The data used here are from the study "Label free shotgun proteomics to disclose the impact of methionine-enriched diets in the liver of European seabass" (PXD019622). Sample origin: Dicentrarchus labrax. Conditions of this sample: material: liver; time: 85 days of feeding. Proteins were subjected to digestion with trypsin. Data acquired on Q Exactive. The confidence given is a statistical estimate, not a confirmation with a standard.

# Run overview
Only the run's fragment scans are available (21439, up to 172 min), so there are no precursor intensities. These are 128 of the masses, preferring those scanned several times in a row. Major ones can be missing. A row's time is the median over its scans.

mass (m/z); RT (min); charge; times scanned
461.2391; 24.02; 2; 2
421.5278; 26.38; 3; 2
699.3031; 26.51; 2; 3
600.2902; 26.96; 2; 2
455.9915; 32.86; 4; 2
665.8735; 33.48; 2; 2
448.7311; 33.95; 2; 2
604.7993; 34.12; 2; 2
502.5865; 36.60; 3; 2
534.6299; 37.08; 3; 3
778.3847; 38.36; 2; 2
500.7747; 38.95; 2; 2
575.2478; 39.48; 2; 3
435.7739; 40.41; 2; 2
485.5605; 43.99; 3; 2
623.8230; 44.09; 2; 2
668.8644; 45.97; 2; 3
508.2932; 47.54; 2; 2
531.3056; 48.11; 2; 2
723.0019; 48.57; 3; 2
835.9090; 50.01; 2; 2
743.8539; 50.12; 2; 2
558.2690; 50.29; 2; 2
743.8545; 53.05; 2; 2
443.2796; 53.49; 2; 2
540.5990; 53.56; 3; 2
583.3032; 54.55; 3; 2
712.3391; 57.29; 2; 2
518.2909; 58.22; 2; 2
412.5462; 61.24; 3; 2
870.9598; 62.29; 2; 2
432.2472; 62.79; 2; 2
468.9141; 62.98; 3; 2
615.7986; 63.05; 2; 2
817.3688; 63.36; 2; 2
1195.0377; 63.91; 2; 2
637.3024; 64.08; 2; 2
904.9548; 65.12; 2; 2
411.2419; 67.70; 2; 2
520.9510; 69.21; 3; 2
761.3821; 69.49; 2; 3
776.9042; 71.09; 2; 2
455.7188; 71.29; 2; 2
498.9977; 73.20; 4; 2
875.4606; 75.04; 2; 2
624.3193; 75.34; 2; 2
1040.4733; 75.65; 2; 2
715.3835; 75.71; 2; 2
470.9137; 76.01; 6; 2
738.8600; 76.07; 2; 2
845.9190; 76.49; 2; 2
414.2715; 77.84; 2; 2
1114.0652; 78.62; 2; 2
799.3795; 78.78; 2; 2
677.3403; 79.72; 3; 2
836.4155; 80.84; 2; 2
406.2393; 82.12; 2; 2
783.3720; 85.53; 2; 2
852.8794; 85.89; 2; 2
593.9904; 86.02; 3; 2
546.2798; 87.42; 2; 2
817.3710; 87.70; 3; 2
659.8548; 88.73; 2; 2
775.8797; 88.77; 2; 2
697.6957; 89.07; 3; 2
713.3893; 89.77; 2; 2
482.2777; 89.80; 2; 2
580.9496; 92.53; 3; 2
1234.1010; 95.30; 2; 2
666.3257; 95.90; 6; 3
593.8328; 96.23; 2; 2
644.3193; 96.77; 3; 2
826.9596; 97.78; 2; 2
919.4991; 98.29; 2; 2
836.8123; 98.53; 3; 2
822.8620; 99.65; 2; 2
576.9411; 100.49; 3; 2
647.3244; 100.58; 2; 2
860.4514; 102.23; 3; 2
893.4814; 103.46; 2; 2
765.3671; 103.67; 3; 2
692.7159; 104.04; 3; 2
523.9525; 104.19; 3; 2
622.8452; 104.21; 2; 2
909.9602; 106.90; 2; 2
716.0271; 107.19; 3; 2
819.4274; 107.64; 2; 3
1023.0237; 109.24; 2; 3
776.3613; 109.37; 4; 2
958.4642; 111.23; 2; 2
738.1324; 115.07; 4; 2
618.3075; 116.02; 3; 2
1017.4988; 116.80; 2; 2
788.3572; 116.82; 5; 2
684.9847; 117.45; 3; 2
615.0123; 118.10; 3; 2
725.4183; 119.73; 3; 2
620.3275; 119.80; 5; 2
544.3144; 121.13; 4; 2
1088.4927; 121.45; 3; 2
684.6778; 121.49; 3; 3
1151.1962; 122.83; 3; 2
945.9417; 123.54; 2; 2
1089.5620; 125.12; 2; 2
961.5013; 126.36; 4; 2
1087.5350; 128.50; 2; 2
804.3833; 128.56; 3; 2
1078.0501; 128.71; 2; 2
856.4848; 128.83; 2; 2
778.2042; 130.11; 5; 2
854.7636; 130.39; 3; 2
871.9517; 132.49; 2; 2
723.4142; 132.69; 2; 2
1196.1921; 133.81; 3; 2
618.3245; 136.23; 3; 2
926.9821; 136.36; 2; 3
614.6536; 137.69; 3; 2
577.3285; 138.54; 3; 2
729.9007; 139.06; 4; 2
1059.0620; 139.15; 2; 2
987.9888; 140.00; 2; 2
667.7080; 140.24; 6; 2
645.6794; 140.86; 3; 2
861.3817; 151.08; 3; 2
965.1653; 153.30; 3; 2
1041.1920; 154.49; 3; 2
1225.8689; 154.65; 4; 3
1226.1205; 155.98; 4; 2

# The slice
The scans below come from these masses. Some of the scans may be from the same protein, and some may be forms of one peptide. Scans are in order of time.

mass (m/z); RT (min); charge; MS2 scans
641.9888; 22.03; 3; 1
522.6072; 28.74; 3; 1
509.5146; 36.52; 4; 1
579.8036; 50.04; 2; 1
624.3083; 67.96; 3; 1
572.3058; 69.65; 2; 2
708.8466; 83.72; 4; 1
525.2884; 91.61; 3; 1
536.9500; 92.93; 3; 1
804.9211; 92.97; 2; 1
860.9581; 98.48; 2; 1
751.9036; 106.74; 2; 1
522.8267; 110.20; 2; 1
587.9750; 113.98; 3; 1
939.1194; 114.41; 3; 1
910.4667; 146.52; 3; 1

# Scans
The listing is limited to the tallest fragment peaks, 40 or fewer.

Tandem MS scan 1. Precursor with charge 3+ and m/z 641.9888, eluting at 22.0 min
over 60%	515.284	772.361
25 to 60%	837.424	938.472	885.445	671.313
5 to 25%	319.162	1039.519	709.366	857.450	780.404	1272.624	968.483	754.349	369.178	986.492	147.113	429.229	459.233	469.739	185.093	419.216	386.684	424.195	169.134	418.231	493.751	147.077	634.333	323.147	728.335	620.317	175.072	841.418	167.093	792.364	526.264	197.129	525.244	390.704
Peak assignments:
| m/z | ion |
|---|---|
| 147.113 | y1 +K |
| 319.162 | y3 +GD |
| 418.231 | y4 +V |
| 515.284 | y5 +P |
| 709.366 | y7 +GH |
| 780.404 | y8 +A |
| 390.704 | y8^2 |
| 837.424 | y9 +G |
| 419.216 | y9^2 |
| 938.472 | y10 +T |
| 469.739 | y10^2 |
| 1039.519 | y11 +T |
| 175.072 | b2 +SS |
| 459.233 | b4 +QR |
| 671.313 | b6 +PD |
| 772.361 | b7 +T |
| 386.684 | b7^2 |
| 885.445 | b8 +L |
| 986.492 | b9 +T |
| 493.751 | b9^2 |
| 1272.624 | b13 |
| 634.333 | y6-H2O |
| 754.349 | b7-H2O |
| 968.483 | b9-H2O |
| 147.077 | a2 |
| 857.450 | a8 |
| 169.134 | internal PV-CO |
| 197.129 | internal PV |
| 323.147 | internal GAGH |
| 369.178 | internal PVGD |
Putative peptide: SSQRPDTLTTGAGHPVGDK [99%]

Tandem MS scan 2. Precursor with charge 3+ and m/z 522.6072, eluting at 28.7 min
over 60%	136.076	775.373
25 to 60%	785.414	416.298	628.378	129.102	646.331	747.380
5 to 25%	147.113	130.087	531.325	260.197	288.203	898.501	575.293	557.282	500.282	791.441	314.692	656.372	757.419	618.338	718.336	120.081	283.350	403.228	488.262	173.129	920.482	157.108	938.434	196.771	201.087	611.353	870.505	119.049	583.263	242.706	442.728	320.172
Peak assignments:
| m/z | ion |
|---|---|
| 147.113 | y1 +K |
| 416.298 | y3 +LR |
| 531.325 | y4 +D |
| 628.378 | y5 +P |
| 314.692 | y5^2 |
| 791.441 | y6 +Y |
| 920.482 | y7 +E |
| 320.172 | b2 +RY |
| 488.262 | b4 +PA |
| 575.293 | b5 +S |
| 646.331 | b6 +A |
| 775.373 | b7 +E |
| 938.434 | b8 +Y |
| 129.102 | y1-H2O |
| 130.087 | y1-NH3 |
| 611.353 | y5-NH3 |
| 557.282 | b5-H2O |
| 618.338 | a6 |
| 747.380 | a7 |
| 201.087 | internal AE |
| 136.076 | imm Y |
Putative peptide: RYPASAEYPDLRK [99%]

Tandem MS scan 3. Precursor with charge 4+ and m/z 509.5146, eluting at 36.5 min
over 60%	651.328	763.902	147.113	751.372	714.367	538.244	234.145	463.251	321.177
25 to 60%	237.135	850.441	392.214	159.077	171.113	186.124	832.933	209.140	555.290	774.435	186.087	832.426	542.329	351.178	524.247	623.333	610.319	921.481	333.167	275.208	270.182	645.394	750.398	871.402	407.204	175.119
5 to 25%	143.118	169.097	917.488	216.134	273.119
Peak assignments:
| m/z | ion |
|---|---|
| 147.113 | y1 +K |
| 234.145 | y2 +S |
| 321.177 | y3 +S |
| 392.214 | y4 +A |
| 463.251 | y5 +A |
| 610.319 | y6 +F |
| 714.367 | y14^2 |
| 763.902 | y15^2 +V |
| 832.426 | y16^2 +H |
| 555.290 | y16^3 |
| 159.077 | b2 +SA |
| 273.119 | b3 +N |
| 216.134 | y2-H2O |
| 186.087 | internal AN |
| 209.140 | internal VH-CO |
| 237.135 | internal VH |
| 351.178 | internal NVH |
| 832.933 | y16^2 13C |
Putative peptide: SANVHVYSRPGVSAFAASSK [99%]
Looks chimeric with: RYSMLVEDGVVKK (3+), giving y2 275.208, b3 407.204, b4 538.244, y6 645.394, b5 651.328, b6 750.398, y7 774.435

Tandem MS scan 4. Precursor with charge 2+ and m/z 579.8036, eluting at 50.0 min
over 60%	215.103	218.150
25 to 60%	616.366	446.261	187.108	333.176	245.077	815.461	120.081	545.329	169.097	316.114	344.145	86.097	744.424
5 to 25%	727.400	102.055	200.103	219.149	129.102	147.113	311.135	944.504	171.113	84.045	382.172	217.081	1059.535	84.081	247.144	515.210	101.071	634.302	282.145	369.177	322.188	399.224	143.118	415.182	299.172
Peak assignments:
| m/z | ion |
|---|---|
| 147.113 | y1 +K |
| 218.150 | y2 +A |
| 333.176 | y3 +D |
| 446.261 | y4 +L |
| 545.329 | y5 +V |
| 616.366 | y6 +A |
| 744.424 | y7 +Q |
| 815.461 | y8 +A |
| 944.504 | y9 +E |
| 1059.535 | y10 +D |
| 215.103 | b2 +VD |
| 344.145 | b3 +E |
| 415.182 | b4 +A |
| 129.102 | y1-H2O |
| 727.400 | y7-NH3 |
| 187.108 | a2 |
| 143.118 | internal AV-CO |
| 171.113 | internal AV |
| 200.103 | internal AQ |
| 217.081 | internal DE-CO |
| 245.077 | internal DE |
| 299.172 | internal QAV |
| 316.114 | internal DEA |
| 399.224 | internal AVLD |
| 84.045 | imm E-H2O |
| 84.081 | imm K-NH3 |
| 86.097 | imm L/I |
| 101.071 | imm Q |
| 102.055 | imm E |
Putative peptide: VDEAQAVLDAK [99%]

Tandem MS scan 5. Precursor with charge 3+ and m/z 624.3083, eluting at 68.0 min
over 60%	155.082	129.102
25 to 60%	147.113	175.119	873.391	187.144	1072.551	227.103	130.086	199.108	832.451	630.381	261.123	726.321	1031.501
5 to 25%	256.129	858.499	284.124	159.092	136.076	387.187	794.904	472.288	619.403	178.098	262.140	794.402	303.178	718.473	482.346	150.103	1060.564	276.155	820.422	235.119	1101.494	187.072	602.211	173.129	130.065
Peak assignments:
| m/z | ion |
|---|---|
| 147.113 | y1 +K |
| 276.155 | y2 +E |
| 630.381 | y5 +ILQ |
| 858.499 | y7 +DI |
| 794.402 | y13^2 |
| 155.082 | b2 +GP |
| 284.124 | b3 +E |
| 129.102 | y1-H2O |
| 130.086 | y1-NH3 |
| 387.187 | y3-NH3 |
| 256.129 | a3 |
| 602.211 | internal PEEMD |
| 794.904 | y13^2 13C |
Putative peptide: GPEPEEMDKDIILQEK [90%]

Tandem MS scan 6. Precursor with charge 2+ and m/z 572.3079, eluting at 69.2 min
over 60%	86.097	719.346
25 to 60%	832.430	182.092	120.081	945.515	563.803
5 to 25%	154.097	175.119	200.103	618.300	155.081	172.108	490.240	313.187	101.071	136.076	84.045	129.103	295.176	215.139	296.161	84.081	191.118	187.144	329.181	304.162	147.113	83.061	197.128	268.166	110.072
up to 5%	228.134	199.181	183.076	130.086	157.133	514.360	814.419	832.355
Peak assignments: none
Putative peptide: none found

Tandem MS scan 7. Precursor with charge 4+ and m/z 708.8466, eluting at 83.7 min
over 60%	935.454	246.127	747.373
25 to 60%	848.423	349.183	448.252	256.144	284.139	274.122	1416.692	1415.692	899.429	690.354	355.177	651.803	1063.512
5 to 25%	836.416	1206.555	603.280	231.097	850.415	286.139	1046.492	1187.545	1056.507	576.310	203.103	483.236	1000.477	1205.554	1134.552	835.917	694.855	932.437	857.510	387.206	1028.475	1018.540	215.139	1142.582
Peak assignments:
| m/z | ion |
|---|---|
| 349.183 | y3 +SSR |
| 448.252 | y4 +V |
| 576.310 | y5 +Q |
| 690.354 | y6 +N |
| 747.373 | y7 +G |
| 848.423 | y8 +T |
| 935.454 | y9 +S |
| 1063.512 | y10 +Q |
| 1134.552 | y11 +A |
| 274.122 | b2 +C(+57.02)I |
| 387.206 | b3 +L |
| 1205.554 | b9 |
| 603.280 | b9^2 |
| 651.803 | b10^2 +P |
| 1415.692 | b11 +L |
| 1046.492 | y10-NH3 |
| 1187.545 | b9-H2O |
| 246.127 | a2 |
| 1416.692 | parent^2 |
| 215.139 | internal LT |
| 256.144 | internal PW-CO |
| 284.139 | internal PW |
| 355.177 | internal PWA |
| 483.236 | internal PWAQ |
| 1206.555 | b9 13C |
Putative peptide: C(+57.02)ILTWHHQEPLPWAQSTGNQVSSR [99%]

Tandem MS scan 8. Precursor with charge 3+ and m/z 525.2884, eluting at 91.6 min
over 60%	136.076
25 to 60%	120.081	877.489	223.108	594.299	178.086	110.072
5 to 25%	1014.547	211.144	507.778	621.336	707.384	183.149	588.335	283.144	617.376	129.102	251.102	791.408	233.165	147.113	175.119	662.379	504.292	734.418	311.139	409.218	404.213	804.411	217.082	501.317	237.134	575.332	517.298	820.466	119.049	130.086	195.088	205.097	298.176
Peak assignments:
| m/z | ion |
|---|---|
| 175.119 | y1 +R |
| 409.218 | y3 +FS |
| 594.299 | y5 +GQ |
| 707.384 | y6 +I |
| 820.466 | y7 +L |
| 877.489 | y8 +G |
| 1014.547 | y9 +H |
| 507.778 | y9^2 |
| 662.379 | y12^2 +PLV |
| 251.102 | b2 +YS |
| 223.108 | a2 |
| 183.149 | internal PL-CO |
| 195.088 | internal HG |
| 211.144 | internal PL |
| 237.134 | internal VH |
| 298.176 | internal SPL |
| 504.292 | internal PLVHG |
| 617.376 | internal PLVHGL |
| 110.072 | imm H |
| 120.081 | imm F |
| 136.076 | imm Y |
Putative peptide: YSPLVHGLIGQFSR [99%]
Looks chimeric with: FYVADTASEALDAAK (3+), giving y1 147.113, b2 311.139, y4 404.213, y5 517.298, y6 588.335, y8 804.411

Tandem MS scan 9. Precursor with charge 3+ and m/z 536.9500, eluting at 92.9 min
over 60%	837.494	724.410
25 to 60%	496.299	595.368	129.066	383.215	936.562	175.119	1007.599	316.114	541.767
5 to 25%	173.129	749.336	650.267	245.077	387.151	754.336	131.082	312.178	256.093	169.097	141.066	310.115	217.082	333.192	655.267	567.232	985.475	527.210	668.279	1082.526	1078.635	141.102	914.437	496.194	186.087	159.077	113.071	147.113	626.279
Peak assignments:
| m/z | ion |
|---|---|
| 175.119 | y1 +R |
| 312.178 | y2 +H |
| 383.215 | y3 +A |
| 496.299 | y4 +L |
| 595.368 | y5 +V |
| 724.410 | y6 +E |
| 837.494 | y7 +I |
| 936.562 | y8 +V |
| 1007.599 | y9 +A |
| 1078.635 | y10 +A |
| 129.066 | b2 +GA |
| 186.087 | b3 +G |
| 655.267 | b8-H2O |
| 754.336 | b9-H2O |
| 131.082 | internal GT-CO |
| 141.066 | internal GT-H2O |
| 159.077 | internal GT |
| 217.082 | internal TD |
| 245.077 | internal DE |
| 316.114 | internal DEA |
| 387.151 | internal DEAA |
Putative peptide: GAGTDEAAVIEVLAHR [99%]

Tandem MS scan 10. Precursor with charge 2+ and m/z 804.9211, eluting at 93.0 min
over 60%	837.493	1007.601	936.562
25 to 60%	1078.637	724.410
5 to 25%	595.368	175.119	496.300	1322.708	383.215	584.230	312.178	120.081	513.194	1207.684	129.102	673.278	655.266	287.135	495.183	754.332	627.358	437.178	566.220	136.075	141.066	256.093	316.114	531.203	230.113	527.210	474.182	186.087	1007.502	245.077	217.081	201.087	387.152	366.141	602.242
The same neutral mass as scan 9, at another charge and at about the same time. The peaks in common include scan 9's y3, y4, y5, y6, y7, y8, y9 and y10.
Peak assignments:
| m/z | ion |
|---|---|
| 175.119 | y1 +R |
| 312.178 | y2 +H |
| 383.215 | y3 +A |
| 496.300 | y4 +L |
| 595.368 | y5 +V |
| 724.410 | y6 +E |
| 837.493 | y7 +I |
| 936.562 | y8 +V |
| 1007.601 | y9 +A |
| 1078.637 | y10 +A |
| 1207.684 | y11 +E |
| 1322.708 | y12 +D |
| 186.087 | b3 +GAG |
| 287.135 | b4 +T |
| 531.203 | b6 +DE |
| 602.242 | b7 +A |
| 673.278 | b8 +A |
| 513.194 | b6-H2O |
| 584.230 | b7-H2O |
| 655.266 | b8-H2O |
| 754.332 | b9-H2O |
| 201.087 | internal EA |
| 217.081 | internal TD |
| 230.113 | internal AGT |
| 245.077 | internal DE |
| 316.114 | internal DEA |
| 387.152 | internal DEAA |
Putative peptide: GAGTDEAAVIEVLAHR [99%]

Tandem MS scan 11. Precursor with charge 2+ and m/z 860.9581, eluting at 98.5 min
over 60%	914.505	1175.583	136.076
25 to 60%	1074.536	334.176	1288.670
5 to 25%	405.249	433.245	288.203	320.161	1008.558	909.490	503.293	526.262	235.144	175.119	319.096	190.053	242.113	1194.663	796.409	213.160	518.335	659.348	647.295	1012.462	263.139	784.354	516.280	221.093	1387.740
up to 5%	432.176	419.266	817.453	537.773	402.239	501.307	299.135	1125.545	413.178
Peak assignments:
| m/z | ion |
|---|---|
| 175.119 | y1 +R |
| 288.203 | y2 +L |
| 503.293 | y5 +GTG |
| 817.453 | y8 +SNL |
| 914.505 | y9 +P |
| 1074.536 | y10 +C(+57.02) |
| 537.773 | y10^2 |
| 1175.583 | y11 +T |
| 1288.670 | y12 +L |
| 1387.740 | y13 +V |
| 334.176 | b3 +LGY |
| 433.245 | b4 +V |
| 405.249 | a4 |
| 213.160 | internal VL |
| 221.093 | internal GY |
| 235.144 | internal YV-CO |
| 263.139 | internal YV |
| 299.135 | internal PSN |
| 320.161 | internal GYV |
| 136.076 | imm Y |
Putative peptide: LGYVLTC(+57.02)PSNLGTGLR [99%]

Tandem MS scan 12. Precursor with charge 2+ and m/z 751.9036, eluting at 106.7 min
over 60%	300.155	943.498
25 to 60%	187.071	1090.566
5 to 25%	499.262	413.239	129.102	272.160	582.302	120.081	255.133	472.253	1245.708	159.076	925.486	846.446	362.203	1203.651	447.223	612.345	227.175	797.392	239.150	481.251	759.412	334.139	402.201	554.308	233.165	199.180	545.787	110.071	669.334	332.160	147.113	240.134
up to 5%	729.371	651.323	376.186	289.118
Peak assignments:
| m/z | ion |
|---|---|
| 147.113 | y1 +K |
| 362.203 | y3 +SQ |
| 499.262 | y4 +H |
| 612.345 | y5 +I |
| 759.412 | y6 +F |
| 846.446 | y7 +S |
| 943.498 | y8 +P |
| 472.253 | y8^2 |
| 1090.566 | y9 +F |
| 545.787 | y9^2 |
| 1203.651 | y10 +L |
| 187.071 | b2 +DA |
| 300.155 | b3 +L |
| 413.239 | b4 +L |
| 129.102 | y1-H2O |
| 481.251 | y4-H2O |
| 925.486 | y8-H2O |
| 159.076 | a2 |
| 272.160 | a3 |
| 199.180 | internal LL-CO |
| 227.175 | internal LL |
| 332.160 | internal FPS |
| 582.302 | internal PSFIH |
| 669.334 | internal PSFIHS |
| 110.071 | imm H |
| 120.081 | imm F |
Putative peptide: DALLFPSFIHSQK [99%]

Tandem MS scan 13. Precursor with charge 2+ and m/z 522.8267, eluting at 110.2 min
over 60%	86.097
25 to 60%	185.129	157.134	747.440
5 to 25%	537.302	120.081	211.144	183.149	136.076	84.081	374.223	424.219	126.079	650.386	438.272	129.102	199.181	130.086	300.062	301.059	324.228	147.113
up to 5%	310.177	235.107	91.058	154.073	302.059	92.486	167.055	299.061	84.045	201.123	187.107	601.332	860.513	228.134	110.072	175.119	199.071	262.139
Peak assignments:
| m/z | ion |
|---|---|
| 147.113 | y1 +K |
| 310.177 | y2 +Y |
| 424.219 | y3 +N |
| 537.302 | y4 +L |
| 650.386 | y5 +L |
| 747.440 | y6 +P |
| 374.223 | y6^2 |
| 185.129 | b2 +AL |
| 129.102 | y1-H2O |
| 130.086 | y1-NH3 |
| 157.134 | a2 |
| 183.149 | internal LP-CO |
| 211.144 | internal LP |
| 228.134 | internal LN |
| 324.228 | internal LLP |
| 438.272 | internal PLLN |
| 601.332 | internal PLLNY |
| 84.081 | imm K-NH3 |
| 86.097 | imm L/I |
| 136.076 | imm Y |
Putative peptide: ALLPLLNYK [99%]

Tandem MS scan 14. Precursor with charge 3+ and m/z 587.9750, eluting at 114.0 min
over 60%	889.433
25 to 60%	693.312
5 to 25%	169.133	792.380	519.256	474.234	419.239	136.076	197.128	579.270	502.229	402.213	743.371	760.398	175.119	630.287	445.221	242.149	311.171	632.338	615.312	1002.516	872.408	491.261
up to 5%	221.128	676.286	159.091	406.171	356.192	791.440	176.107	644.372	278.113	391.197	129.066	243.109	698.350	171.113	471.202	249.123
Peak assignments:
| m/z | ion |
|---|---|
| 175.119 | y1 +R |
| 419.239 | y3 +PF |
| 579.270 | y4 +C(+57.02) |
| 693.312 | y5 +N |
| 792.380 | y6 +V |
| 889.433 | y7 +P |
| 445.221 | y7^2 |
| 1002.516 | y8 +I |
| 171.113 | b2 +LG |
| 242.149 | b3 +A |
| 356.192 | b4 +N |
| 519.256 | b5 +Y |
| 632.338 | b6 +L |
| 760.398 | b7 +Q |
| 402.213 | y3-NH3 |
| 676.286 | y5-NH3 |
| 872.408 | y7-NH3 |
| 502.229 | b5-NH3 |
| 615.312 | b6-NH3 |
| 743.371 | b7-NH3 |
| 491.261 | a5 |
| 129.066 | internal GA |
| 169.133 | internal PV-CO |
| 197.128 | internal PV |
| 243.109 | internal GAN |
| 278.113 | internal NY |
| 311.171 | internal PVN |
| 391.197 | internal NYL |
| 406.171 | internal GANY |
| 471.202 | internal PVNC(+57.02) |
| 136.076 | imm Y |
Putative peptide: LGANYLQIPVNC(+57.02)PFR [99%]

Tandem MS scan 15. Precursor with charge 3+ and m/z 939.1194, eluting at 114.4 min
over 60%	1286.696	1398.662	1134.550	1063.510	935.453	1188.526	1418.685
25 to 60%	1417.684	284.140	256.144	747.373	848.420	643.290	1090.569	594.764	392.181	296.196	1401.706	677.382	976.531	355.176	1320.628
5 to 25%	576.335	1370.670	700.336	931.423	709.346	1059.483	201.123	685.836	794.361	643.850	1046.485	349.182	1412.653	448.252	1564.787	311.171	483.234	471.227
Compared with scan 7, this peptide measures about 17.02 Da lighter. The peaks in common include that scan's y3, y4, y7, y8, y9, y10 and y11. Moved by the same mass, divided by the ion's charge: scan 7's b9 to 1188.526, b9^2 to 594.764, b10^2 to 643.290, b11 to 1398.662.
Peak assignments:
| m/z | ion |
|---|---|
| 349.182 | y3 +SSR |
| 448.252 | y4 +V |
| 747.373 | y7 +GNQ |
| 848.420 | y8 +T |
| 935.453 | y9 +S |
| 1063.510 | y10 +Q |
| 1134.550 | y11 +A |
| 1320.628 | y12 +W |
| 1417.684 | y13 +P |
| 709.346 | y13^2 |
| 471.227 | b4 |
| 794.361 | b6 +WH |
| 931.423 | b7 +H |
| 1059.483 | b8 +Q |
| 1188.526 | b9 +E |
| 594.764 | b9^2 |
| 643.290 | b10^2 +P |
| 1398.662 | b11 +L |
| 1046.485 | y10-NH3 |
| 700.336 | y13-H2O^2 |
| 1370.670 | a11 |
| 256.144 | internal PW-CO |
| 284.140 | internal PW |
| 355.176 | internal PWA |
| 483.234 | internal PWAQ |
| 1418.685 | y13 13C |
Putative peptide: C(+39.99)ILTWHHQEPLPWAQSTGNQVSSR [70%] or anything else [30%]

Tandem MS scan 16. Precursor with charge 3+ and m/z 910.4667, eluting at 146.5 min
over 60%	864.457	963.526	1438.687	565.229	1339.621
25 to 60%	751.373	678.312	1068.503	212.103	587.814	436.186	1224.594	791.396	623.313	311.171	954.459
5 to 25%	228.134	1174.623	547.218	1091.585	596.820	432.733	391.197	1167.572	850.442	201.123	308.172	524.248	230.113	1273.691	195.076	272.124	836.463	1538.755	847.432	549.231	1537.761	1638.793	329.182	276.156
Peak assignments:
| m/z | ion |
|---|---|
| 276.156 | y2 +EK |
| 436.186 | y3 +C(+57.02) |
| 565.229 | y4 +E |
| 678.312 | y5 +I |
| 791.396 | y6 +L |
| 954.459 | y7 +Y |
| 1068.503 | y8 +N |
| 1167.572 | y9 +V |
| 1224.594 | y10 +G |
| 1339.621 | y11 +D |
| 1438.687 | y12 +V |
| 1537.761 | y13 +V |
| 1638.793 | y14 +T |
| 308.172 | b3 +LGH |
| 524.248 | b5 +SE |
| 623.313 | b6 +V |
| 751.373 | b7 +Q |
| 864.457 | b8 +L |
| 432.733 | b8^2 |
| 963.526 | b9 +V |
| 1091.585 | b10 +Q |
| 596.820 | b11^2 +T |
| 547.218 | y4-H2O |
| 847.432 | b8-NH3 |
| 1174.623 | b11-H2O |
| 587.814 | b11-H2O^2 |
| 1273.691 | b12-H2O |
| 836.463 | a8 |
| 201.123 | internal TV |
| 212.103 | internal QT-H2O |
| 228.134 | internal VQ |
| 230.113 | internal QT |
| 272.124 | internal VDG |
| 311.171 | internal VQT-H2O |
| 329.182 | internal VQT |
| 391.197 | internal NYL |
| 1538.755 | y13 13C |
Putative peptide: LGHSEVQLVQTVVDGVNYLIEC(+57.02)EK [99%]

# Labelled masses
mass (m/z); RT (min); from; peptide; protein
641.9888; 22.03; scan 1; SSQRPDTLTTGAGHPVGDK; cat
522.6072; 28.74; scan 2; RYPASAEYPDLRK; ckmt1
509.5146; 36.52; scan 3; SANVHVYSRPGVSAFAASSK; cat
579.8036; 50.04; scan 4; VDEAQAVLDAK; anxa4
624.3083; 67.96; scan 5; GPEPEEMDKDIILQEK; septin2
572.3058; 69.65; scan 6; unassigned; -
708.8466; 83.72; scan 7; C(+57.02)ILTWHHQEPLPWAQSTGNQVSSR; Gephyrin (A0A8C4EKL2)
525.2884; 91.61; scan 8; YSPLVHGLIGQFSR; itih2
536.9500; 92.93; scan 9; GAGTDEAAVIEVLAHR; anxa4
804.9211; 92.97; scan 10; GAGTDEAAVIEVLAHR; anxa4
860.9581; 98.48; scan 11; LGYVLTC(+57.02)PSNLGTGLR; ckmt1
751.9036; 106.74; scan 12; DALLFPSFIHSQK; cat
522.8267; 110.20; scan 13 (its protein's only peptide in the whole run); ALLPLLNYK; plcg2 (rests on one peptide)
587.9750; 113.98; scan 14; LGANYLQIPVNC(+57.02)PFR; cat
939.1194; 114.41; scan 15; C(+39.99)ILTWHHQEPLPWAQSTGNQVSSR (uncertain); Gephyrin (A0A8C4EKL2), if the peptide is right
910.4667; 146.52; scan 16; LGHSEVQLVQTVVDGVNYLIEC(+57.02)EK; ckmt1

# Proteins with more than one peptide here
- Scans 1, 3, 12 and 14: 4 peptides of Catalase (cat, A0A8C4IF59). These scans cover residues 20-38, 157-169, 366-380 and 507-526 of its 527 residues.
- Scans 2, 11 and 16: 3 peptides of Creatine kinase U-type, mitochondrial (ckmt1, A0A8C4DUQ3). These scans cover residues 79-91, 343-358 and 408-431 of its 449 residues.
- Scans 4, 9 and 10: 2 peptides of Annexin (anxa4, A0A8P4KQ98). These scans cover residues 31-46 and 168-178 of its 320 residues.